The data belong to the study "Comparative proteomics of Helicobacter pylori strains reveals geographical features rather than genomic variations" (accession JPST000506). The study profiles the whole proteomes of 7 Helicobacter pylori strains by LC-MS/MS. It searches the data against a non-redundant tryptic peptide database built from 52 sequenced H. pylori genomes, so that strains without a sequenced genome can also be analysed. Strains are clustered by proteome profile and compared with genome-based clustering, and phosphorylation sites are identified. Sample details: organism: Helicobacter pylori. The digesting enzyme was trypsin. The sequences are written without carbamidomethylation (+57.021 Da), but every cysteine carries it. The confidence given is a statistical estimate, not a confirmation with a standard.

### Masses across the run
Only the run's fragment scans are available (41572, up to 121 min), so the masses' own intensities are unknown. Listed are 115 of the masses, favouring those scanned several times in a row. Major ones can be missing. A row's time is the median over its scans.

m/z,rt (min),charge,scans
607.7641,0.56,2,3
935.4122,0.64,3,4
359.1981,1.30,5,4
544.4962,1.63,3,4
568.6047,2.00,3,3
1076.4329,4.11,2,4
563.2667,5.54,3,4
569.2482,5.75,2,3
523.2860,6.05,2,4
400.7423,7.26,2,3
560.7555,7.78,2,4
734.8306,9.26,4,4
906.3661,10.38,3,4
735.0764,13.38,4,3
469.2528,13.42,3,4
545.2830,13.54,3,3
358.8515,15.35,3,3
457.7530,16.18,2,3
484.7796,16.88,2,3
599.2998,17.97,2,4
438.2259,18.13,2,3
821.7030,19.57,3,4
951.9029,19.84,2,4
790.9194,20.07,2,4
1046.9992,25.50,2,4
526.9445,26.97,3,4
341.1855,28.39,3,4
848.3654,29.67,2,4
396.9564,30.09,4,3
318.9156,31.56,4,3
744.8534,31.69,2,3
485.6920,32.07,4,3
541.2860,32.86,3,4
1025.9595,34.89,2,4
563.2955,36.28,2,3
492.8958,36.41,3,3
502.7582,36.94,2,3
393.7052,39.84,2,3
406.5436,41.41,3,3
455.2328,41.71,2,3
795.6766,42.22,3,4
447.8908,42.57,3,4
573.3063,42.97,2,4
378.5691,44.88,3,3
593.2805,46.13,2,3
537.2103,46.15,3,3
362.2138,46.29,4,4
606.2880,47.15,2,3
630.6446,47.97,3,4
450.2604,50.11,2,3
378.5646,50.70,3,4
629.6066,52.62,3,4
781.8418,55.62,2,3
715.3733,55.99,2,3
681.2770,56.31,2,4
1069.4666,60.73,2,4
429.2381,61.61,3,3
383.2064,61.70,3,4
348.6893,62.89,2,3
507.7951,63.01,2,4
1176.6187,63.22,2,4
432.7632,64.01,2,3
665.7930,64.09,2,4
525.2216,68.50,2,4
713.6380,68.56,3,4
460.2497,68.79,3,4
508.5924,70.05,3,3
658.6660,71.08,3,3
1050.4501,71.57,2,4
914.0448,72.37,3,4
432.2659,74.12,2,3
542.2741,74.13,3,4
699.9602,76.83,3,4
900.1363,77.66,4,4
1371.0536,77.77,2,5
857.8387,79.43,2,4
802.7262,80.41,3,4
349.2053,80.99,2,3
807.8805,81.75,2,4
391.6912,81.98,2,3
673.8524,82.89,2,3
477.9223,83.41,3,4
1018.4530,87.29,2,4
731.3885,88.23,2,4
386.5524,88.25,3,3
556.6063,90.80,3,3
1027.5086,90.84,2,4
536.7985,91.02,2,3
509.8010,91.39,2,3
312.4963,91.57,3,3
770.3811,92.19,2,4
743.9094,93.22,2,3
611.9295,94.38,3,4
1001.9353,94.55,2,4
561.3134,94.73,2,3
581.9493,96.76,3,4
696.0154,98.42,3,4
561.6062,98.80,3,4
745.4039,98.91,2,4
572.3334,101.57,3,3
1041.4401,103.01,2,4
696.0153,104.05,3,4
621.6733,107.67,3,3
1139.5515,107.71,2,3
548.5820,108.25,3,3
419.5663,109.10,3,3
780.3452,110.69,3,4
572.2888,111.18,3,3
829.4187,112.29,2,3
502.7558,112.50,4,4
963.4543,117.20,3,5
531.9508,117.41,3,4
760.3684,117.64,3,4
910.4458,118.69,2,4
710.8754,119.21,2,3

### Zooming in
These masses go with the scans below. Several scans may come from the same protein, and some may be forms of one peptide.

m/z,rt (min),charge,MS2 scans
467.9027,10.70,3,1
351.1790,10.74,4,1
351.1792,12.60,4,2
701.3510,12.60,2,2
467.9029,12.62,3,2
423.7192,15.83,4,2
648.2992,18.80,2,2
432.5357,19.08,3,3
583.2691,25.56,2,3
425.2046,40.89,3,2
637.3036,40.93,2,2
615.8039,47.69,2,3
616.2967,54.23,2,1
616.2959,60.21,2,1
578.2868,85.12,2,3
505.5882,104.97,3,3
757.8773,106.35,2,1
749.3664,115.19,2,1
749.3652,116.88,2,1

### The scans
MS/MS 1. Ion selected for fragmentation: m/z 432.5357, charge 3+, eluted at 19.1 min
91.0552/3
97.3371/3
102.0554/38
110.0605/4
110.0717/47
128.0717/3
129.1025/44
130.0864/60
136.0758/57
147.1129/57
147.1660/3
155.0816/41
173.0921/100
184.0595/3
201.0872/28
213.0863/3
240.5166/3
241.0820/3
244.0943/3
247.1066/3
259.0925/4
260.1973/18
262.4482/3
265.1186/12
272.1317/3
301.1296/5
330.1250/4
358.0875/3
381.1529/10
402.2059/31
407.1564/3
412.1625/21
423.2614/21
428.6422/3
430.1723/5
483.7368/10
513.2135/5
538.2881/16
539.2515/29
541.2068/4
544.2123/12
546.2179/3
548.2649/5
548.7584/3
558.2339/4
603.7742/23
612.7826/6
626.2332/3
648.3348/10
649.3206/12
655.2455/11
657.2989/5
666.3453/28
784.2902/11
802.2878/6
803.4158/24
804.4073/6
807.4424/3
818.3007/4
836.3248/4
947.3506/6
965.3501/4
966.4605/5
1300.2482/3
Peak identities: 102.0554 [immonium E]; 110.0717 [immonium H]; 129.1025 [y(1)-18]; 130.0864 [y(1)-17]; 136.0758 [immonium Y]; 147.1129 [y(1)]; 173.0921 [a(2)]; 201.0872 [b(2)]; 241.0820 [int(EE-18)]; 244.0943 [int(QD)]; 259.0925 [int(EE)]; 260.1973 [y(2)]; 301.1296 [int(YH)]; 330.1250 [b(3)]; 381.1529 [int(HQD)]; 402.2059 [y(6)^2]; 407.1564 [int(QDY)]; 412.1625 [int(EYH-18)]; 423.2614 [y(3)]; 430.1723 [int(EYH)]; 483.7368 [y(7)^2]; 538.2881 [y(4)]; 539.2515 [y(8)-18^2]; 544.2123 [int(YHQD)]; 548.2649 [y(8)^2]; 558.2339 [int(EYHQ)]; 603.7742 [y(9)-18^2]; 612.7826 [y(9)^2]; 648.3348 [y(5)-18]; 649.3206 [y(5)-17]; 666.3453 [y(5)]; 966.4605 [y(7)]
Possible peptides:
1. AEEYHQDYLK, 99%
From: Peptide methionine sulfoxide reductase MsrA/MsrB (msrAB, Q9ZMK8)

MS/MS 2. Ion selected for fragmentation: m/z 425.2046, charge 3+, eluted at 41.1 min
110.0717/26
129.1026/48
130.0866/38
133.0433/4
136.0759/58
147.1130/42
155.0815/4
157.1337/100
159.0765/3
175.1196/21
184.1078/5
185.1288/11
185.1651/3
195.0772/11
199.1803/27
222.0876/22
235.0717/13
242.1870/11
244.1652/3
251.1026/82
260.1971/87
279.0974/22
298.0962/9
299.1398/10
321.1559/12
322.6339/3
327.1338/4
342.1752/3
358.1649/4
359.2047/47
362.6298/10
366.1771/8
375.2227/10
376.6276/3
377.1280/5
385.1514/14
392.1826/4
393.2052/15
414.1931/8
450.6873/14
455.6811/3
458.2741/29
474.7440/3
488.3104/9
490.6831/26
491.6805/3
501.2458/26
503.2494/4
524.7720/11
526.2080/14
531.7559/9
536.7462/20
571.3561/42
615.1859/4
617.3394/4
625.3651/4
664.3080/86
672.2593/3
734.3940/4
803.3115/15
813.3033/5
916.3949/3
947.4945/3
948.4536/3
Peak identities: 110.0717 [immonium H]; 129.1026 [y(1)-18]; 130.0866 [y(1)-17]; 133.0433 [immonium C(cam)]; 136.0759 [immonium Y]; 147.1130 [y(1)]; 184.1078 [a(2)]; 195.0772 [b(2)-17]; 242.1870 [y(2)-18]; 260.1971 [y(2)]; 366.1771 [int(HID)]; 375.2227 [y(3)]; 393.2052 [y(6)^2]; 488.3104 [y(4)]; 503.2494 [y(8)^2]; 526.2080 [int(CHID)]; 531.7559 [y(9)^2]; 625.3651 [y(5)]; 672.2593 [int(PGGYCH)]; 948.4536 [y(7)]
Possible peptides:
1. NPGGYCHIDLK, 99%
From: a variant or close relative of Peptide methionine sulfoxide reductase MsrA/MsrB (msrAB, Q9ZMK8)

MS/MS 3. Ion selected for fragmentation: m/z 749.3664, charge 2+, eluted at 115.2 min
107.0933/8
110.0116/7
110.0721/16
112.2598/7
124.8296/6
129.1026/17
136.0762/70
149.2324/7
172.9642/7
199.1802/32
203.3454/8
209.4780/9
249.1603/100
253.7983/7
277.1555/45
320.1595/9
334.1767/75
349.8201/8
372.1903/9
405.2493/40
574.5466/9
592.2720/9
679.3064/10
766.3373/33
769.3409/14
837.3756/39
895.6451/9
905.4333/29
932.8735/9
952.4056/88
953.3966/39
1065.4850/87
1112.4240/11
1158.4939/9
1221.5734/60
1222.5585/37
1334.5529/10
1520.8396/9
Peak identities: 129.1026 [y(1)-18]; 136.0762 [immonium Y]; 249.1603 [a(2)]; 277.1555 [b(2)]; 320.1595 [int(YGV)]; 334.1767 [b(3)]; 372.1903 [y(4)]; 592.2720 [y(6)]; 679.3064 [y(7)]; 766.3373 [y(8)]; 837.3756 [y(9)]; 952.4056 [y(10)]; 1065.4850 [y(11)]; 1221.5734 [y(13)]
Possible peptides:
1. IYGVIDASSGYAN[-17.0265]GK, 70%
From: Peptide methionine sulfoxide reductase MsrA/MsrB (msrAB, Q9ZMK8), if the peptide is right

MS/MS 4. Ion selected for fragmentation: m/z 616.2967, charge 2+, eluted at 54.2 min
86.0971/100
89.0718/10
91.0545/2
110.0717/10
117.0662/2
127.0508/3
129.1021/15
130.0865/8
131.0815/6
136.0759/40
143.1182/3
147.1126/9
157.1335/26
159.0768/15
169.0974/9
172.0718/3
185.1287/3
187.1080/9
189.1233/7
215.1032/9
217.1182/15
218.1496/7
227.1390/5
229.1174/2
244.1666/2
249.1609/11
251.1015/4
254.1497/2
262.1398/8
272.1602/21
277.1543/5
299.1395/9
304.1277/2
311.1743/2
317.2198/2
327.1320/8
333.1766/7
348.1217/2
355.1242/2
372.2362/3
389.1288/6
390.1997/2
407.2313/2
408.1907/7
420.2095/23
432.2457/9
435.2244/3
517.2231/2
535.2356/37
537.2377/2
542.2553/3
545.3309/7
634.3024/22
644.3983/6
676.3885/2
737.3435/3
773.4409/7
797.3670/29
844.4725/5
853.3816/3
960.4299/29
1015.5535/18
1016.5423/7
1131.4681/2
Peak identities: 86.0971 [immonium L/I]; 129.1021 [y(1)-18]; 130.0865 [y(1)-17]; 131.0815 [a(2)]; 136.0759 [immonium Y]; 147.1126 [y(1)]; 159.0768 [b(2)]; 187.1080 [int(VN[+0.9840]-28)]; 215.1032 [int(VN[+0.9840])]; 244.1666 [a(3)]; 249.1609 [int(IY-28)]; 254.1497 [b(3)-18]; 262.1398 [y(2)]; 272.1602 [b(3)]; 277.1543 [int(IY)]; 299.1395 [int(YY-28)]; 327.1320 [int(YY)]; 333.1766 [y(3)]; 389.1288 [int(N[+0.9840]SAD)]; 407.2313 [a(4)]; 420.2095 [y(4)]; 435.2244 [b(4)]; 517.2231 [y(5)-18]; 535.2356 [y(5)]; 634.3024 [y(6)]; 797.3670 [y(7)]; 960.4299 [y(8)]
Possible peptides:
1. TGIYYVN[+0.9840]SADK, 99%
From: Peptide methionine sulfoxide reductase MsrA/MsrB (msrAB, Q9ZMK8)

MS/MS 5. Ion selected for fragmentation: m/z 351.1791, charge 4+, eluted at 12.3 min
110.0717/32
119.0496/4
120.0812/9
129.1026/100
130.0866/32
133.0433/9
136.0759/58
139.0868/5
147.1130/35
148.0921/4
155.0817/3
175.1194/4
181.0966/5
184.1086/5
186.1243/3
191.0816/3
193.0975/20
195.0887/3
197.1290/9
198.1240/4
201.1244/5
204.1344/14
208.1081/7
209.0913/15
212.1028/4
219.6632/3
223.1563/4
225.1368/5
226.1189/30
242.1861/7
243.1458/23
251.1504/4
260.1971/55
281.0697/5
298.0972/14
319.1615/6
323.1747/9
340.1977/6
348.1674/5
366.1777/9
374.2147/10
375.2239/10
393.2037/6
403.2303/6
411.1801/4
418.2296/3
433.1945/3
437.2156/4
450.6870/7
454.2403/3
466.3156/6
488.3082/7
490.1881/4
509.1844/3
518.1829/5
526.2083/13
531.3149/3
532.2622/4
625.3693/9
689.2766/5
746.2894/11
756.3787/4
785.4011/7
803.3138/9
Against scan 2, this peptide measures about 128.10 Da heavier. Recurring here: scan 2's y(1), y(2), y(3), y(4), y(5) and y(6)^2.
Peak identities: 110.0717 [immonium H]; 129.1026 [y(1)-18]; 130.0866 [y(1)-17]; 133.0433 [immonium C(cam)]; 136.0759 [immonium Y]; 147.1130 [y(1)]; 155.0817 [int(PG)]; 184.1086 [int(NP-28)]; 212.1028 [int(NP)]; 223.1563 [int(HI-28)]; 225.1368 [b(2)-18]; 226.1189 [b(2)-17]; 242.1861 [y(2)-18]; 243.1458 [b(2)]; 251.1504 [int(HI)]; 260.1971 [y(2)]; 298.0972 [int(CH)]; 323.1747 [b(3)-17]; 340.1977 [b(3)]; 366.1777 [int(HID)]; 375.2239 [y(3)]; 393.2037 [y(6)^2]; 411.1801 [int(CHI)]; 437.2156 [b(5)-17]; 454.2403 [b(5)]; 488.3082 [y(4)]; 518.1829 [int(GYCH)]; 526.2083 [int(CHID)]; 625.3693 [y(5)]; 785.4011 [y(6)]
Possible peptides:
1. KNPGGYCHIDLK, 99%
From: a variant or close relative of Peptide methionine sulfoxide reductase MsrA/MsrB (msrAB, Q9ZMK8)

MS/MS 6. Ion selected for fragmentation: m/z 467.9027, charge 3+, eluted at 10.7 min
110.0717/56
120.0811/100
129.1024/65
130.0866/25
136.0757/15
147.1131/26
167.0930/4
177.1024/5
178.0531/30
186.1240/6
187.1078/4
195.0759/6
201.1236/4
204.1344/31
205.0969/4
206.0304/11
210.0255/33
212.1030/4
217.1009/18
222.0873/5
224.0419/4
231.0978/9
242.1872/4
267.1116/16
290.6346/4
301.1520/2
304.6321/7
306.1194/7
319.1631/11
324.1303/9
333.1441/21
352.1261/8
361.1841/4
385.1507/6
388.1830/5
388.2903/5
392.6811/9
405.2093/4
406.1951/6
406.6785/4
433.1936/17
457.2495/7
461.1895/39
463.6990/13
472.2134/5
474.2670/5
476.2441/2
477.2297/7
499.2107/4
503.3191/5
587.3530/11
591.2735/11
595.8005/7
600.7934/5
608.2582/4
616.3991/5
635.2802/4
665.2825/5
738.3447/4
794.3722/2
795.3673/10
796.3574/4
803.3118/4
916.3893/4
Against scan 2, the neutral mass is about 128.09 Da heavier. Shared peaks include that scan's y(1). Shifted by that mass, divided by the ion's charge: scan 2's y(2) to 388.2903 (y(3) here), y(3) to 503.3191 (y(4) here), y(4) to 616.3991 (y(5) here), y(6)^2 to 457.2495 (y(7)^2 here), y(9)^2 to 595.8005 (y(10)^2 here).
Peak identities: 110.0717 [immonium H]; 129.1024 [y(1)-18]; 130.0866 [y(1)-17]; 136.0757 [immonium Y]; 147.1131 [y(1)]; 195.0759 [b(2)-17]; 212.1030 [b(2)]; 388.2903 [y(3)]; 457.2495 [y(7)^2]; 503.3191 [y(4)]; 595.8005 [y(10)^2]; 616.3991 [y(5)]
Possible peptides:
1. NPGGYCHIDLKK, 99%
From: a variant or close relative of Peptide methionine sulfoxide reductase MsrA/MsrB (msrAB, Q9ZMK8)

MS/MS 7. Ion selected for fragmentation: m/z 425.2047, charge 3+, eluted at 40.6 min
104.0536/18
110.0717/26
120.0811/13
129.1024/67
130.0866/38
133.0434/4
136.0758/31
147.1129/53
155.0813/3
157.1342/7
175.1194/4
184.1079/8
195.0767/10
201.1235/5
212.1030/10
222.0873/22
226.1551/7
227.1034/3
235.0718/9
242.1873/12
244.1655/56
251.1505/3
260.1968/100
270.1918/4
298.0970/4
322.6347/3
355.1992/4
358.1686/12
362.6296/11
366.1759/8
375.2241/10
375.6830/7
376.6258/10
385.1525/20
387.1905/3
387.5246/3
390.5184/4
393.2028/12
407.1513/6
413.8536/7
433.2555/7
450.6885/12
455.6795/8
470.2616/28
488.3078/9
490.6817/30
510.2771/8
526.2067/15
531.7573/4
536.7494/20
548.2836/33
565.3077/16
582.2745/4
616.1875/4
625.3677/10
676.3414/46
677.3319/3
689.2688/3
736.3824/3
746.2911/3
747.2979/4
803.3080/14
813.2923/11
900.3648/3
The same precursor as scan 2. Recurring here: scan 2's y(1), y(2), y(3), y(4), y(5), y(6)^2 and y(9)^2.
Peak identities: 110.0717 [immonium H]; 129.1024 [y(1)-18]; 130.0866 [y(1)-17]; 133.0434 [immonium C(cam)]; 136.0758 [immonium Y]; 147.1129 [y(1)]; 184.1079 [a(2)]; 195.0767 [b(2)-17]; 212.1030 [b(2)]; 242.1873 [y(2)-18]; 260.1968 [y(2)]; 366.1759 [int(HID)]; 375.2241 [y(3)]; 387.1905 [y(10)^3]; 387.5246 [y(10)^3 isotope]; 393.2028 [y(6)^2]; 488.3078 [y(4)]; 526.2067 [int(CHID)]; 531.7573 [y(9)^2]; 625.3677 [y(5)]
Possible peptides:
1. NPGGYCHIDLK, 99%
From: a variant or close relative of Peptide methionine sulfoxide reductase MsrA/MsrB (msrAB, Q9ZMK8)

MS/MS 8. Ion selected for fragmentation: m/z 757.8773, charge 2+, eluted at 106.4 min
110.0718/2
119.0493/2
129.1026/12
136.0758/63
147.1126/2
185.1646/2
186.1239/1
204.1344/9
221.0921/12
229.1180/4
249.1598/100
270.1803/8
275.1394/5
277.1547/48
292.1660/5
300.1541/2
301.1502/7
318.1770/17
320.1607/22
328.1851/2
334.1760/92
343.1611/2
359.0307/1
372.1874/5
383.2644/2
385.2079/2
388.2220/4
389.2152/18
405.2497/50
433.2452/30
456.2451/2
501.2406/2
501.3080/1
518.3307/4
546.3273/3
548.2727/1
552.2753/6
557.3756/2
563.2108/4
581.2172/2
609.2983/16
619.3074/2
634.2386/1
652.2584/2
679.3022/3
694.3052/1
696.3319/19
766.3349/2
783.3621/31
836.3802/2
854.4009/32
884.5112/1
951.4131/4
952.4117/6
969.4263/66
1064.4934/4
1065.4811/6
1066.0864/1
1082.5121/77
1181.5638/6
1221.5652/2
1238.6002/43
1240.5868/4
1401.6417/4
Peak identities: 129.1026 [y(1)-18]; 136.0758 [immonium Y]; 147.1126 [y(1)]; 186.1239 [y(2)-18]; 204.1344 [y(2)]; 221.0921 [int(YG)]; 229.1180 [int(ID)]; 249.1598 [a(2)]; 270.1803 [int(GVI)]; 277.1547 [b(2)]; 300.1541 [int(IDA)]; 301.1502 [y(3)-17]; 318.1770 [y(3)]; 320.1607 [int(YGV)]; 328.1851 [int(VID)]; 334.1760 [b(3)]; 372.1874 [y(4)-17]; 385.2079 [int(GVID)]; 389.2152 [y(4)]; 405.2497 [a(4)]; 433.2452 [b(4)]; 518.3307 [a(5)]; 546.3273 [b(5)]; 552.2753 [y(5)]; 609.2983 [y(6)]; 679.3022 [y(7)-17]; 696.3319 [y(7)]; 766.3349 [y(8)-17]; 783.3621 [y(8)]; 854.4009 [y(9)]; 951.4131 [y(10)-18]; 969.4263 [y(10)]; 1064.4934 [y(11)-18]; 1065.4811 [y(11)-17]; 1082.5121 [y(11)]; 1221.5652 [y(13)-17]; 1238.6002 [y(13)]
Possible peptides:
1. IYGVIDASSGYANGK, 99%
From: Peptide methionine sulfoxide reductase MsrA/MsrB (msrAB, Q9ZMK8)

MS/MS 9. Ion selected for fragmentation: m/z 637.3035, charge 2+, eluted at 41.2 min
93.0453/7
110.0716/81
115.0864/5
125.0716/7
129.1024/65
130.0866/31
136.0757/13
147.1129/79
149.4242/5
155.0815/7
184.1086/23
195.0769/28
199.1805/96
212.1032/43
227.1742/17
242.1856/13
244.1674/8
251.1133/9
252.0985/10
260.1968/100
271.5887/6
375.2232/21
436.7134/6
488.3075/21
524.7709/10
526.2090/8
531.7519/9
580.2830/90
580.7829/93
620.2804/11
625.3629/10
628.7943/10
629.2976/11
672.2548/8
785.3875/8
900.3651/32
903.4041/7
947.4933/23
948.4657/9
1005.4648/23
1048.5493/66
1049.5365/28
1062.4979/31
The same neutral mass as scan 7, in a different charge state. Recurring here: that scan's b(2), y(1), y(2), y(3), y(4), y(5) and y(9)^2.
Peak identities: 110.0716 [immonium H]; 129.1024 [y(1)-18]; 130.0866 [y(1)-17]; 136.0757 [immonium Y]; 147.1129 [y(1)]; 155.0815 [int(PG)]; 184.1086 [a(2)]; 195.0769 [b(2)-17]; 212.1032 [b(2)]; 242.1856 [y(2)-18]; 251.1133 [b(3)-18]; 252.0985 [b(3)-17]; 260.1968 [y(2)]; 375.2232 [y(3)]; 488.3075 [y(4)]; 526.2090 [int(CHID)]; 531.7519 [y(9)^2]; 580.2830 [y(10)^2]; 580.7829 [y(10)^2 isotope]; 625.3629 [y(5)]; 628.7943 [parent-17^2]; 629.2976 [parent-17^2 isotope]; 672.2548 [int(PGGYCH)]; 785.3875 [y(6)]; 948.4657 [y(7)]; 1005.4648 [y(8)]; 1062.4979 [y(9)]
Possible peptides:
1. NPGGYCHIDLK, 99%
From: a variant or close relative of Peptide methionine sulfoxide reductase MsrA/MsrB (msrAB, Q9ZMK8)

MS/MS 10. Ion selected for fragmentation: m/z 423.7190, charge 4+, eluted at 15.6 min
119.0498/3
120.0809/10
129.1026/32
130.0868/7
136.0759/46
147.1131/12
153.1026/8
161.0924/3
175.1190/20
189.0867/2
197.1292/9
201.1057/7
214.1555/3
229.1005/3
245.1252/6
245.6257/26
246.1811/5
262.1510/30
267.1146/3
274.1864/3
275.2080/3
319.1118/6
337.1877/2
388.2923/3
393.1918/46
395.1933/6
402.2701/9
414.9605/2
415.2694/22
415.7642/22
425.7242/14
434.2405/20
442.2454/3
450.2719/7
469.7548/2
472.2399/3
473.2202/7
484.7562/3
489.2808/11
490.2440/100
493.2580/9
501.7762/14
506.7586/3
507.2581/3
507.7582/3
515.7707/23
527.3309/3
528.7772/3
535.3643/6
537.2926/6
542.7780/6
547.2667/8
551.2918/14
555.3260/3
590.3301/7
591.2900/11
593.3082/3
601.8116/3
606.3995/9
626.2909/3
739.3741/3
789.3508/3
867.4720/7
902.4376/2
Peak identities: 136.0759 [immonium Y]; 175.1190 [y(1)]; 201.1057 [int(PM-28)]; 229.1005 [int(PM)]; 245.1252 [y(2)-17]; 245.6257 [y(4)^2]; 262.1510 [y(2)]; 393.1918 [y(3)]; 425.7242 [b(7)-17^2]; 434.2405 [b(7)^2]; 473.2202 [y(4)-17]; 490.2440 [y(4)]; 507.2581 [b(8)-17^2]; 507.7582 [b(8)-17^2 isotope]; 515.7707 [b(8)^2]; 527.3309 [b(4)]; 542.7780 [b(9)-17^2]; 551.2918 [b(9)^2]; 591.2900 [y(5)]; 601.8116 [b(10)^2]; 867.4720 [b(7)]
Possible peptides:
1. KLEREPNYATPMSR, 98%
From: cytochrome-c oxidase (ccoN, A0AAC8MZB3)

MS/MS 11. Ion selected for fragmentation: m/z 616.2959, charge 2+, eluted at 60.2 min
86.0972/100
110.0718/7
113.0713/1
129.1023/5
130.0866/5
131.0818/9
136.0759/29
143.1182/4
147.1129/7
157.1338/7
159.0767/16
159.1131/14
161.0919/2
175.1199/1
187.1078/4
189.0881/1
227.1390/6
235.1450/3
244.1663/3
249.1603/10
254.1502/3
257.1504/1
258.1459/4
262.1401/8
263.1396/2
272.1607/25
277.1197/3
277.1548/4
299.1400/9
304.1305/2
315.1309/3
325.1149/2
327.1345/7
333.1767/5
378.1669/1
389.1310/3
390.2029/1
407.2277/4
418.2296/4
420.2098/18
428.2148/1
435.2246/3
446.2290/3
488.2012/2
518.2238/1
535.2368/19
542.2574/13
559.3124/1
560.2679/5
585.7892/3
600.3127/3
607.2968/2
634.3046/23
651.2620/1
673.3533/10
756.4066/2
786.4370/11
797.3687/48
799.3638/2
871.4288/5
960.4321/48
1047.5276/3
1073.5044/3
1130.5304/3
Same precursor as scan 4, but 6 min later. The peaks in common include scan 4's y(1), y(2), y(3), y(4), y(5), y(6), y(7) and y(8).
Peak identities: 86.0972 [immonium L/I]; 129.1023 [y(1)-18]; 130.0866 [y(1)-17]; 131.0818 [a(2)]; 136.0759 [immonium Y]; 147.1129 [y(1)]; 159.0767 [b(2)]; 235.1450 [int(YV-28)]; 244.1663 [a(3)]; 249.1603 [int(IY-28)]; 254.1502 [b(3)-18]; 262.1401 [y(2)]; 263.1396 [int(YV)]; 272.1607 [b(3)]; 277.1548 [int(IY)]; 299.1400 [int(YY-28)]; 327.1345 [int(YY)]; 333.1767 [y(3)]; 378.1669 [int(YVN[+0.9840])]; 389.1310 [int(N[+0.9840]SAD)]; 407.2277 [a(4)]; 420.2098 [y(4)]; 435.2246 [b(4)]; 535.2368 [y(5)]; 607.2968 [parent-18^2]; 634.3046 [y(6)]; 797.3687 [y(7)]; 960.4321 [y(8)]; 1130.5304 [y(10)]
Possible peptides:
1. TGIYYVN[+0.9840]SADK, 99%
From: Peptide methionine sulfoxide reductase MsrA/MsrB (msrAB, Q9ZMK8)

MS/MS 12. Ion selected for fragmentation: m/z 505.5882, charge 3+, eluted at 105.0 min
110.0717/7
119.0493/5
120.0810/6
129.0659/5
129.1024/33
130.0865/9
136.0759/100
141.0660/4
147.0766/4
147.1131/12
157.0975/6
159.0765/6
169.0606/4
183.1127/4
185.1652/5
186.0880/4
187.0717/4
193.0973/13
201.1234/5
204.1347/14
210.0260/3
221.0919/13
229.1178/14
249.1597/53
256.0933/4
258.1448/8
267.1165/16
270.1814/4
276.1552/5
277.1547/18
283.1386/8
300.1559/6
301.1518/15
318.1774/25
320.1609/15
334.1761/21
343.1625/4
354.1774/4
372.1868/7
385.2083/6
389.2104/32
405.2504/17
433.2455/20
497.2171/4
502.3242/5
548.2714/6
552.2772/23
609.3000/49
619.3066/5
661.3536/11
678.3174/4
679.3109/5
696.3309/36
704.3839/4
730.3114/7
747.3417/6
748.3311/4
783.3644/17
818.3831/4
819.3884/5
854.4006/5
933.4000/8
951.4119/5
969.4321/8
Same neutral mass as scan 8, at another charge. Shared peaks include that scan's y(3), y(4), y(5), y(6), y(7), y(8), y(9) and y(10).
Peak identities: 129.1024 [y(1)-18]; 130.0865 [y(1)-17]; 136.0759 [immonium Y]; 141.0660 [int(AS-18)]; 147.1131 [y(1)]; 157.0975 [int(GV)]; 159.0765 [int(AS)]; 186.0880 [int(AN)]; 187.0717 [int(DA)]; 193.0973 [int(YG-28)]; 201.1234 [int(ID-28)]; 204.1347 [y(2)]; 221.0919 [int(YG)]; 229.1178 [int(ID)]; 249.1597 [a(2)]; 270.1814 [int(GVI)]; 277.1547 [b(2)]; 300.1559 [int(IDA)]; 301.1518 [y(3)-17]; 318.1774 [y(3)]; 320.1609 [int(YGV)]; 334.1761 [b(3)]; 372.1868 [y(4)-17]; 385.2083 [int(GVID)]; 389.2104 [y(4)]; 405.2504 [a(4)]; 433.2455 [b(4)]; 552.2772 [y(5)]; 609.3000 [y(6)]; 661.3536 [b(6)]; 678.3174 [y(7)-18]; 679.3109 [y(7)-17]; 696.3309 [y(7)]; 783.3644 [y(8)]; 854.4006 [y(9)]; 951.4119 [y(10)-18]; 969.4321 [y(10)]
Possible peptides:
1. IYGVIDASSGYANGK, 99%
From: Peptide methionine sulfoxide reductase MsrA/MsrB (msrAB, Q9ZMK8)

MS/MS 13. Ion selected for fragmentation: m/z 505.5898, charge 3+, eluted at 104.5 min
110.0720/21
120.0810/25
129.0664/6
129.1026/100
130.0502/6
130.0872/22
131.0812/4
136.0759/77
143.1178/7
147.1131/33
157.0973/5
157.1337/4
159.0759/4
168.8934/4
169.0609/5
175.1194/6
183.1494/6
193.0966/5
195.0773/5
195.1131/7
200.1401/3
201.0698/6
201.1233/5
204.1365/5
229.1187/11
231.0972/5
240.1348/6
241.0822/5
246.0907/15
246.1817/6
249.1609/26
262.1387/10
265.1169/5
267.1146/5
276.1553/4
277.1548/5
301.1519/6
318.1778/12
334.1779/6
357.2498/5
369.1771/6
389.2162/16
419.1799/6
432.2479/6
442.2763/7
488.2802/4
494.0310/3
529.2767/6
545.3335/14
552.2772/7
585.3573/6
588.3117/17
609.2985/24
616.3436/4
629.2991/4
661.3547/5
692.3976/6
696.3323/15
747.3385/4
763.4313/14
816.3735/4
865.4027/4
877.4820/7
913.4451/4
The same precursor as scan 12. Shared peaks include that scan's b(6), y(1), y(2), y(3), y(4), y(5), y(6) and y(7).
Peak identities: 129.1026 [y(1)-18]; 130.0872 [y(1)-17]; 136.0759 [immonium Y]; 147.1131 [y(1)]; 195.1131 [y(4)^2]; 204.1365 [y(2)]; 249.1609 [a(2)]; 277.1548 [b(2)]; 301.1519 [y(3)-17]; 318.1778 [y(3)]; 334.1779 [b(3)]; 389.2162 [y(4)]; 552.2772 [y(5)]; 609.2985 [y(6)]; 661.3547 [b(6)]; 696.3323 [y(7)]
Possible peptides:
1. IYGVIDASSGYANGK, 99%
From: Peptide methionine sulfoxide reductase MsrA/MsrB (msrAB, Q9ZMK8)

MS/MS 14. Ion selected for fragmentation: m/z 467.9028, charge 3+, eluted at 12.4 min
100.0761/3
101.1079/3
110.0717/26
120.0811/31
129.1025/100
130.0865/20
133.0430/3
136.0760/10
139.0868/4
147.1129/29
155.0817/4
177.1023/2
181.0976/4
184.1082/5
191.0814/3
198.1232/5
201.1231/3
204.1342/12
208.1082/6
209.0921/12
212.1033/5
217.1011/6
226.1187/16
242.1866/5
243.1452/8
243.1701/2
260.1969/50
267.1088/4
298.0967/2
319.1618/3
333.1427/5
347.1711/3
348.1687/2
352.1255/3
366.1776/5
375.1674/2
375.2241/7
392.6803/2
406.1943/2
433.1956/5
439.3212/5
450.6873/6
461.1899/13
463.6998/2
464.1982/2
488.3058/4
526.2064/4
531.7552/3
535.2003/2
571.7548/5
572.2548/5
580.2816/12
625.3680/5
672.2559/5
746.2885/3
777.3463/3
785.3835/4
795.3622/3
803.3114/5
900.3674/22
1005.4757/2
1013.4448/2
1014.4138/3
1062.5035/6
The same neutral mass as scan 5, at another charge and at about the same time. Shared peaks include scan 5's b(2), y(1), y(2), y(3), y(4) and y(5).
Peak identities: 101.1079 [a(1)]; 110.0717 [immonium H]; 129.1025 [y(1)-18]; 130.0865 [y(1)-17]; 133.0430 [immonium C(cam)]; 136.0760 [immonium Y]; 147.1129 [y(1)]; 212.1033 [int(PGG)]; 226.1187 [b(2)-17]; 242.1866 [y(2)-18]; 243.1452 [b(2)]; 243.1701 [y(2)-17]; 260.1969 [y(2)]; 366.1776 [int(HID)]; 375.1674 [int(PGGY)]; 375.2241 [y(3)]; 488.3058 [y(4)]; 526.2064 [int(CHID)]; 531.7552 [y(9)^2]; 535.2003 [int(PGGYC)]; 571.7548 [b(10)^2]; 572.2548 [b(10)^2 isotope]; 580.2816 [y(10)^2]; 625.3680 [y(5)]; 672.2559 [int(PGGYCH)]; 1005.4757 [y(8)]; 1062.5035 [y(9)]
Possible peptides:
1. KNPGGYCHIDLK, 99%
From: a variant or close relative of Peptide methionine sulfoxide reductase MsrA/MsrB (msrAB, Q9ZMK8)

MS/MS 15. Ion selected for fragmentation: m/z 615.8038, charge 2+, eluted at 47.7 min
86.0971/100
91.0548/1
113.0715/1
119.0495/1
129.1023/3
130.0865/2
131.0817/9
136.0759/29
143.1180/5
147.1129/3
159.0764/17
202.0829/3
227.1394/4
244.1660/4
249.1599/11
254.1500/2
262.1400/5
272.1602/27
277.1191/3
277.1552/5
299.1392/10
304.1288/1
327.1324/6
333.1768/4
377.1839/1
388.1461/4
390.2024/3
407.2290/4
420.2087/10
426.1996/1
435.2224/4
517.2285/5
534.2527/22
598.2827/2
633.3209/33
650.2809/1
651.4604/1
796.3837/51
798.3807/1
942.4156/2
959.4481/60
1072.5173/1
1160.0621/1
Relative to scan 11, this peptide measures about 0.98 Da lighter. Recurring here: scan 11's b(2), b(3), b(4), y(1), y(2), y(3) and y(4). Moved by the same mass: scan 11's y(5) to 534.2527, y(6) to 633.3209, y(7) to 796.3837, y(8) to 959.4481.
Peak identities: 86.0971 [immonium L/I]; 129.1023 [y(1)-18]; 130.0865 [y(1)-17]; 131.0817 [a(2)]; 136.0759 [immonium Y]; 147.1129 [y(1)]; 159.0764 [b(2)]; 202.0829 [int(NS)]; 244.1660 [a(3)]; 249.1599 [int(IY-28)]; 254.1500 [b(3)-18]; 262.1400 [y(2)]; 272.1602 [b(3)]; 277.1552 [int(IY)]; 299.1392 [int(YY-28)]; 327.1324 [int(YY)]; 333.1768 [y(3)]; 377.1839 [int(YVN)]; 388.1461 [int(NSAD)]; 407.2290 [a(4)]; 420.2087 [y(4)]; 426.1996 [int(YYV)]; 435.2224 [b(4)]; 517.2285 [y(5)-17]; 534.2527 [y(5)]; 598.2827 [b(5)]; 633.3209 [y(6)]; 796.3837 [y(7)]; 942.4156 [y(8)-17]; 959.4481 [y(8)]
Possible peptides:
1. TGIYYVNSADK, 99%
From: Peptide methionine sulfoxide reductase MsrA/MsrB (msrAB, Q9ZMK8)

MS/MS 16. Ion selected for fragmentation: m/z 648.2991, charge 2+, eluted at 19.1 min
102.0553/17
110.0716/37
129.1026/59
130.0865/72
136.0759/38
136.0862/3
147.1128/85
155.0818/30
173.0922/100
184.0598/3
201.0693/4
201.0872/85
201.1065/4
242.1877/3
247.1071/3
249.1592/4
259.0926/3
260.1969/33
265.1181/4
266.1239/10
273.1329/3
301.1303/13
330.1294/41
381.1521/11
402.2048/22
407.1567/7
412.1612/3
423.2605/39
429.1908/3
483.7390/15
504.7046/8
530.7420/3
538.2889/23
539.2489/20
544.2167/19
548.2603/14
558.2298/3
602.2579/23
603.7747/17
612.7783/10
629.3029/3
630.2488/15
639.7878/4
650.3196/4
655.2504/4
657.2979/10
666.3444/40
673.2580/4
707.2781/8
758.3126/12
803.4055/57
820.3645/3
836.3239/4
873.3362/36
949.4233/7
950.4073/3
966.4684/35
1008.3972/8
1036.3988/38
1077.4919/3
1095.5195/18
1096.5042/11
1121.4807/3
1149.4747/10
Same neutral mass as scan 1, at another charge and at about the same time. Recurring here: that scan's y(3), y(4), y(5), y(6)^2, y(7), y(7)^2, y(8)^2 and y(9)^2.
Peak identities: 102.0553 [immonium E]; 110.0716 [immonium H]; 129.1026 [y(1)-18]; 130.0865 [y(1)-17]; 136.0759 [immonium Y]; 147.1128 [y(1)]; 173.0922 [a(2)]; 201.0872 [b(2)]; 242.1877 [y(2)-18]; 259.0926 [int(EE)]; 260.1969 [y(2)]; 266.1239 [int(HQ)]; 273.1329 [int(YH-28)]; 301.1303 [int(YH)]; 330.1294 [b(3)]; 381.1521 [int(HQD)]; 402.2048 [y(6)^2]; 407.1567 [int(QDY)]; 423.2605 [y(3)]; 429.1908 [int(YHQ)]; 483.7390 [y(7)^2]; 538.2889 [y(4)]; 539.2489 [y(8)-18^2]; 544.2167 [int(YHQD)]; 548.2603 [y(8)^2]; 558.2298 [int(EYHQ)]; 602.2579 [a(5)]; 603.7747 [y(9)-18^2]; 612.7783 [y(9)^2]; 630.2488 [b(5)]; 639.7878 [parent-17^2]; 666.3444 [y(5)]; 758.3126 [b(6)]; 803.4055 [y(6)]; 873.3362 [b(7)]; 966.4684 [y(7)]; 1036.3988 [b(8)]; 1077.4919 [y(8)-18]; 1095.5195 [y(8)]; 1149.4747 [b(9)]
Possible peptides:
1. AEEYHQDYLK, 99%
From: Peptide methionine sulfoxide reductase MsrA/MsrB (msrAB, Q9ZMK8)

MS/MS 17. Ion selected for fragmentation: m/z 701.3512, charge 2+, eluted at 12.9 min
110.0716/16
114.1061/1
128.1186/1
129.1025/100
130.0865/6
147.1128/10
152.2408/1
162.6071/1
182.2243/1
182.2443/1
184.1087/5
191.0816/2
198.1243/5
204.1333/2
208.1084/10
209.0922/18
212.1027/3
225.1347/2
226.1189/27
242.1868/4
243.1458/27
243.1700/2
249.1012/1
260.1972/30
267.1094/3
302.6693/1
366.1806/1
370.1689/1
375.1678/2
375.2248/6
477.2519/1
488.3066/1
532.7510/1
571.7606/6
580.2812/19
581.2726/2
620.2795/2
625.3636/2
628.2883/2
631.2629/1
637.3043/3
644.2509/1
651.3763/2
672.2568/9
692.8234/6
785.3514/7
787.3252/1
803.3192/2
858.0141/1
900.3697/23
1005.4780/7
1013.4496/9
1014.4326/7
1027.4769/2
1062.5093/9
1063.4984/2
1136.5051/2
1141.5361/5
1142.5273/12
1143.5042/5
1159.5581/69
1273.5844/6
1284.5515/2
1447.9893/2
The same neutral mass as scan 5, at another charge. Recurring here: that scan's b(2), y(1), y(2), y(3), y(4) and y(5).
Peak identities: 110.0716 [immonium H]; 129.1025 [y(1)-18]; 130.0865 [y(1)-17]; 147.1128 [y(1)]; 184.1087 [int(NP-28)]; 212.1027 [int(NP)]; 225.1347 [b(2)-18]; 226.1189 [b(2)-17]; 242.1868 [y(2)-18]; 243.1458 [b(2)]; 243.1700 [y(2)-17]; 260.1972 [y(2)]; 366.1806 [int(HID)]; 375.1678 [int(PGGY)]; 375.2248 [y(3)]; 488.3066 [y(4)]; 571.7606 [b(10)^2]; 580.2812 [y(10)^2]; 625.3636 [y(5)]; 628.2883 [b(11)^2]; 637.3043 [y(11)^2]; 672.2568 [int(PGGYCH)]; 1005.4780 [y(8)]; 1027.4769 [b(9)]; 1062.5093 [y(9)]; 1141.5361 [y(10)-18]; 1159.5581 [y(10)]; 1273.5844 [y(11)]
Possible peptides:
1. KNPGGYCHIDLK, 99%
From: a variant or close relative of Peptide methionine sulfoxide reductase MsrA/MsrB (msrAB, Q9ZMK8)

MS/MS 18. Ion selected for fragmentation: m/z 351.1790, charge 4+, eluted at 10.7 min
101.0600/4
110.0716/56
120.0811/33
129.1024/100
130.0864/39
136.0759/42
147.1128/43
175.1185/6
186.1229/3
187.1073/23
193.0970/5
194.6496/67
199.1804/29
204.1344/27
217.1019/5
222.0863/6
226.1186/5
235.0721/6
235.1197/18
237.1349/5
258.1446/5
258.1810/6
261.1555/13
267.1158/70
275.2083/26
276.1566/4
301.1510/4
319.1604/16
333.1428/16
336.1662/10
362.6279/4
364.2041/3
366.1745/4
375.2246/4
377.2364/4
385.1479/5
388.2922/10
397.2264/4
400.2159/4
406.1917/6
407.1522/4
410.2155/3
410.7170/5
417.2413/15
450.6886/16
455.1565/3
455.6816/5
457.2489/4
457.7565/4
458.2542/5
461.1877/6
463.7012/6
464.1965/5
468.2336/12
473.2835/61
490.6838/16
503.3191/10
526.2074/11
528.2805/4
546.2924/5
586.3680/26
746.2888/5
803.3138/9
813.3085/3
The same neutral mass as scan 6, in a different charge state and at about the same time. Recurring here: that scan's y(1), y(3), y(4) and y(7)^2.
Peak identities: 110.0716 [immonium H]; 129.1024 [y(1)-18]; 130.0864 [y(1)-17]; 136.0759 [immonium Y]; 147.1128 [y(1)]; 194.6496 [y(3)^2]; 258.1810 [y(2)-17]; 275.2083 [y(2)]; 366.1745 [int(HID)]; 377.2364 [y(6)^2]; 388.2922 [y(3)]; 457.2489 [y(7)^2]; 503.3191 [y(4)]; 526.2074 [int(CHID)]
Possible peptides:
1. NPGGYCHIDLKK, 99%
From: a variant or close relative of Peptide methionine sulfoxide reductase MsrA/MsrB (msrAB, Q9ZMK8)

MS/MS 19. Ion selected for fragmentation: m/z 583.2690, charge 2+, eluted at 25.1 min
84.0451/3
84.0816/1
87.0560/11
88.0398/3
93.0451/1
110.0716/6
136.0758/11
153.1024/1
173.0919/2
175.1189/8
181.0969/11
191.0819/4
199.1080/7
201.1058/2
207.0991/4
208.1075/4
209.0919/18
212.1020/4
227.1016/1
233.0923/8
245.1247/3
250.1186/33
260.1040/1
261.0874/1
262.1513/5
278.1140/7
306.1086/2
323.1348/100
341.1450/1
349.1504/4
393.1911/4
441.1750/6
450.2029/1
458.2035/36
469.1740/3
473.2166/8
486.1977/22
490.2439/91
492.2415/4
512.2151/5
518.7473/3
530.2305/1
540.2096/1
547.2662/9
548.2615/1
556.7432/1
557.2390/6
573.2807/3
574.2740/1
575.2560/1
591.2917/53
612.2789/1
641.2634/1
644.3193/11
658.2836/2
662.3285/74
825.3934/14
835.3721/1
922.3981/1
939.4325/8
Relative to scan 10, this peptide measures about 526.32 Da lighter. Recurring here: that scan's y(1), y(2), y(3), y(4) and y(5). Moved by the same mass: that scan's b(7) to 341.1450 (b(3) here).
Peak identities: 84.0451 [immonium E-18]; 87.0560 [immonium N]; 136.0758 [immonium Y]; 173.0919 [int(AT)]; 175.1189 [y(1)]; 199.1080 [a(2)]; 209.0919 [b(2)-18]; 212.1020 [int(PN)]; 227.1016 [b(2)]; 245.1247 [y(2)-17]; 250.1186 [int(NY-28)]; 262.1513 [y(2)]; 278.1140 [int(NY)]; 323.1348 [b(3)-18]; 341.1450 [b(3)]; 349.1504 [int(NYA)]; 393.1911 [y(3)]; 473.2166 [y(4)-17]; 486.1977 [b(4)-18]; 490.2439 [y(4)]; 518.7473 [y(9)^2]; 557.2390 [b(5)-18]; 573.2807 [y(5)-18]; 591.2917 [y(5)]; 644.3193 [y(6)-18]; 658.2836 [b(6)-18]; 662.3285 [y(6)]; 825.3934 [y(7)]; 939.4325 [y(8)]
Possible peptides:
1. EPNYATPMSR, 99%
From: cytochrome-c oxidase (ccoN, A0AAC8MZB3)

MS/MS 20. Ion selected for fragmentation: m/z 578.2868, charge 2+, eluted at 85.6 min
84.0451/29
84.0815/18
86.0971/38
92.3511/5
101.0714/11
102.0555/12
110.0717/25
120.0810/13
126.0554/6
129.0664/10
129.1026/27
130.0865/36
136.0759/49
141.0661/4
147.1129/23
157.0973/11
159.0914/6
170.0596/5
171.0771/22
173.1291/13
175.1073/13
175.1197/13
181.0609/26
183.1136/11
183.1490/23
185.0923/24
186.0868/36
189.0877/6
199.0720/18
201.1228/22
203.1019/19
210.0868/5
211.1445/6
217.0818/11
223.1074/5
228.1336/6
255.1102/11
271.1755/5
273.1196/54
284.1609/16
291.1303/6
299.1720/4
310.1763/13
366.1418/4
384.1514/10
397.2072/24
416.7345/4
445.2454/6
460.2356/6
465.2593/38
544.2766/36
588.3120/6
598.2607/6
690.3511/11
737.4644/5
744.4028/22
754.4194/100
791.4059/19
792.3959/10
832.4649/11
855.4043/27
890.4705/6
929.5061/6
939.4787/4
Peak identities: 84.0451 [immonium E-18]; 84.0815 [immonium K-17]; 86.0971 [immonium L/I]; 101.0714 [immonium Q]; 102.0555 [a(1)]; 120.0810 [immonium F]; 129.1026 [y(1)-18]; 130.0865 [y(1)-17]; 136.0759 [immonium Y]; 147.1129 [y(1)]; 189.0877 [a(2)]; 199.0720 [b(2)-18]; 217.0818 [b(2)]; 255.1102 [int(SGQ-18)]; 273.1196 [int(SGQ)]; 310.1763 [y(2)]; 384.1514 [b(4)-18]; 397.2072 [y(3)]; 445.2454 [int(PIFS)]; 544.2766 [y(4)]; 754.4194 [y(6)]
Possible peptides:
1. ESGQPIFSYK, 99%
From: cytochrome-c oxidase (ccoN, A0AAC8MZB3)

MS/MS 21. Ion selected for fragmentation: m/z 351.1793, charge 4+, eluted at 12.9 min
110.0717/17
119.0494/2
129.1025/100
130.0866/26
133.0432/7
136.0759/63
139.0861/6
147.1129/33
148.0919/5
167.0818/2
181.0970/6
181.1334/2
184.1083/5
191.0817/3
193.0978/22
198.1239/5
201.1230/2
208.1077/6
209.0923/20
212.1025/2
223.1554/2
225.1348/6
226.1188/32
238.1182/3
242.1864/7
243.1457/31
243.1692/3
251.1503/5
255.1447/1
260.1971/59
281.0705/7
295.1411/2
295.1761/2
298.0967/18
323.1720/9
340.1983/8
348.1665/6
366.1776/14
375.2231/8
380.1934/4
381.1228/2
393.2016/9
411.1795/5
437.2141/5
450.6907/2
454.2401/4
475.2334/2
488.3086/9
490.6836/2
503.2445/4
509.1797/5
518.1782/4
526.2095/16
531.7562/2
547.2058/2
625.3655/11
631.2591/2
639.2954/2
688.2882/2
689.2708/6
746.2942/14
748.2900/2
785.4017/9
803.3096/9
Same neutral mass as scan 17, at another charge and at about the same time. Shared peaks include scan 17's b(2), y(1), y(2), y(3), y(4) and y(5).
Peak identities: 110.0717 [immonium H]; 129.1025 [y(1)-18]; 130.0866 [y(1)-17]; 133.0432 [immonium C(cam)]; 136.0759 [immonium Y]; 147.1129 [y(1)]; 184.1083 [int(NP-28)]; 212.1025 [int(NP)]; 223.1554 [int(HI-28)]; 225.1348 [b(2)-18]; 226.1188 [b(2)-17]; 242.1864 [y(2)-18]; 243.1457 [b(2)]; 243.1692 [y(2)-17]; 251.1503 [int(HI)]; 260.1971 [y(2)]; 298.0967 [int(CH)]; 323.1720 [b(3)-17]; 340.1983 [b(3)]; 366.1776 [int(HID)]; 375.2231 [y(3)]; 380.1934 [b(4)-17]; 381.1228 [int(GYC)]; 393.2016 [y(6)^2]; 411.1795 [int(CHI)]; 437.2141 [b(5)-17]; 454.2401 [b(5)]; 488.3086 [y(4)]; 503.2445 [y(8)^2]; 518.1782 [int(GYCH)]; 526.2095 [int(CHID)]; 531.7562 [y(9)^2]; 625.3655 [y(5)]; 785.4017 [y(6)]
Possible peptides:
1. KNPGGYCHIDLK, 99%
From: a variant or close relative of Peptide methionine sulfoxide reductase MsrA/MsrB (msrAB, Q9ZMK8)

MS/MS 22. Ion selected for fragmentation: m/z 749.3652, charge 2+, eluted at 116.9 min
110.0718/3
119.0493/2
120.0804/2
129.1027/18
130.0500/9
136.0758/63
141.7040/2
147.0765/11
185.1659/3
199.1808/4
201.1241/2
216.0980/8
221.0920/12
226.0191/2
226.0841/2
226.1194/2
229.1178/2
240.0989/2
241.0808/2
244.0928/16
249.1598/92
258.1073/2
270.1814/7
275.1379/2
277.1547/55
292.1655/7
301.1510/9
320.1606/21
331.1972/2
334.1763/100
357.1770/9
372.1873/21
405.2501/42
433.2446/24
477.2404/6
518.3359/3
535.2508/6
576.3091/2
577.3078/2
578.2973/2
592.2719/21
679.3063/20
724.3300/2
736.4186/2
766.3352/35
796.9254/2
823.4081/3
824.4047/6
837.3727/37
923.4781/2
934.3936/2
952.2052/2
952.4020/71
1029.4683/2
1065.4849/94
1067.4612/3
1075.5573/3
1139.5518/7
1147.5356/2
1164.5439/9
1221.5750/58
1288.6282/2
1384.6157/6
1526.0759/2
Compared with scan 8, this peptide measures about 17.02 Da lighter. Recurring here: that scan's b(2), b(3) and b(4). Moved by the same mass: scan 8's y(3) to 301.1510, y(4) to 372.1873, y(5) to 535.2508, y(6) to 592.2719, y(7) to 679.3063.
Peak identities: 129.1027 [y(1)-18]; 136.0758 [immonium Y]; 201.1241 [int(ID-28)]; 221.0920 [int(YG)]; 226.0841 [int(AN[-17.0265]G)]; 229.1178 [int(ID)]; 249.1598 [a(2)]; 270.1814 [int(GVI)]; 277.1547 [b(2)]; 301.1510 [y(3)]; 320.1606 [int(YGV)]; 334.1763 [b(3)]; 372.1873 [y(4)]; 405.2501 [a(4)]; 433.2446 [b(4)]; 535.2508 [y(5)]; 592.2719 [y(6)]; 679.3063 [y(7)]; 766.3352 [y(8)]; 837.3727 [y(9)]; 934.3936 [y(10)-18]; 952.4020 [y(10)]; 1065.4849 [y(11)]; 1147.5356 [y(12)-17]; 1164.5439 [y(12)]; 1221.5750 [y(13)]
Possible peptides:
1. IYGVIDASSGYAN[-17.0265]GK, 70%
From: Peptide methionine sulfoxide reductase MsrA/MsrB (msrAB, Q9ZMK8), if the peptide is right

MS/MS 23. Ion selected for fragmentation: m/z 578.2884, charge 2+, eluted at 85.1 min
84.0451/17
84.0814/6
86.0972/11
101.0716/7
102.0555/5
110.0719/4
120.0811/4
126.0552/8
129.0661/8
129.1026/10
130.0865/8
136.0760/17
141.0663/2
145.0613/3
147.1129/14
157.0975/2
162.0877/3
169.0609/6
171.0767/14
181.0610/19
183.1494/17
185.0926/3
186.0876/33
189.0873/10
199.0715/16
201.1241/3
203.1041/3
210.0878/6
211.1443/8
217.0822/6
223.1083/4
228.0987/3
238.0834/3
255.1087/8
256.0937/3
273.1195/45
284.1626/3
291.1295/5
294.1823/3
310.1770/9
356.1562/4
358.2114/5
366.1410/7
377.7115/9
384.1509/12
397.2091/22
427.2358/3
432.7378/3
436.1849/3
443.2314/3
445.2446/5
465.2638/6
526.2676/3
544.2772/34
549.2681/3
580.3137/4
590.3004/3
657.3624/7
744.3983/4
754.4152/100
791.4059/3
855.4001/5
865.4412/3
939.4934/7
Same precursor as scan 20. The peaks in common include that scan's b(2), y(1), y(2), y(3), y(4) and y(6).
Peak identities: 84.0451 [immonium E-18]; 84.0814 [immonium K-17]; 86.0972 [immonium L/I]; 101.0716 [immonium Q]; 102.0555 [a(1)]; 120.0811 [immonium F]; 129.1026 [y(1)-18]; 130.0865 [y(1)-17]; 136.0760 [immonium Y]; 145.0613 [int(SG)]; 147.1129 [y(1)]; 183.1494 [int(PI-28)]; 186.0876 [int(GQ)]; 189.0873 [a(2)]; 199.0715 [b(2)-18]; 211.1443 [int(PI)]; 217.0822 [b(2)]; 255.1087 [int(SGQ-18)]; 256.0937 [b(3)-18]; 273.1195 [int(SGQ)]; 310.1770 [y(2)]; 358.2114 [int(PIF)]; 377.7115 [y(6)^2]; 384.1509 [b(4)-18]; 397.2091 [y(3)]; 432.7378 [y(7)-18^2]; 445.2446 [int(PIFS)]; 526.2676 [y(4)-18]; 544.2772 [y(4)]; 657.3624 [y(5)]; 754.4152 [y(6)]; 865.4412 [y(7)-17]; 939.4934 [y(8)]
Possible peptides:
1. ESGQPIFSYK, 99%
From: cytochrome-c oxidase (ccoN, A0AAC8MZB3)

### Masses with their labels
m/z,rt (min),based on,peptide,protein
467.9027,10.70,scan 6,NPGGYCHIDLKK,a variant or close relative of msrAB
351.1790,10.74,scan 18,NPGGYCHIDLKK,a variant or close relative of msrAB
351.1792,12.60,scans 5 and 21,KNPGGYCHIDLK,a variant or close relative of msrAB
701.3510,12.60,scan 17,KNPGGYCHIDLK,a variant or close relative of msrAB
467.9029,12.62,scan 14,KNPGGYCHIDLK,a variant or close relative of msrAB
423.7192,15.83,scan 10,KLEREPNYATPMSR,ccoN
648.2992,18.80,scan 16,AEEYHQDYLK,msrAB
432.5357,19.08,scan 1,AEEYHQDYLK,msrAB
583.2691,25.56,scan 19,EPNYATPMSR,ccoN
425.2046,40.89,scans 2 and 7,NPGGYCHIDLK,a variant or close relative of msrAB
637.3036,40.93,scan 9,NPGGYCHIDLK,a variant or close relative of msrAB
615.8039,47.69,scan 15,TGIYYVNSADK,msrAB
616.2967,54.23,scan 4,TGIYYVN[+0.9840]SADK,msrAB
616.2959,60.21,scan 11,TGIYYVN[+0.9840]SADK,msrAB
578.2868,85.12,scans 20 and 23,ESGQPIFSYK,ccoN
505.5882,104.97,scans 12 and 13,IYGVIDASSGYANGK,msrAB
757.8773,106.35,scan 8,IYGVIDASSGYANGK,msrAB
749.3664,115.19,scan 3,IYGVIDASSGYAN[-17.0265]GK (uncertain),"msrAB, if the peptide is right"
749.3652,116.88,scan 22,IYGVIDASSGYAN[-17.0265]GK (uncertain),"msrAB, if the peptide is right"

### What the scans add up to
- Scans 1, 2, 4, 5, 6, 7, 8, 9, 11, 12, 13, 14, 15, 16, 17, 18 and 21: 6 peptides of Peptide methionine sulfoxide reductase MsrA/MsrB (msrAB, Q9ZMK8) or of its close relatives. Scans 3 and 22 may belong here too.
- Scans 10, 19, 20 and 23: 3 peptides of cytochrome-c oxidase (ccoN, A0AAC8MZB3). These scans cover residues 241-250 and 475-488 of its 488 residues.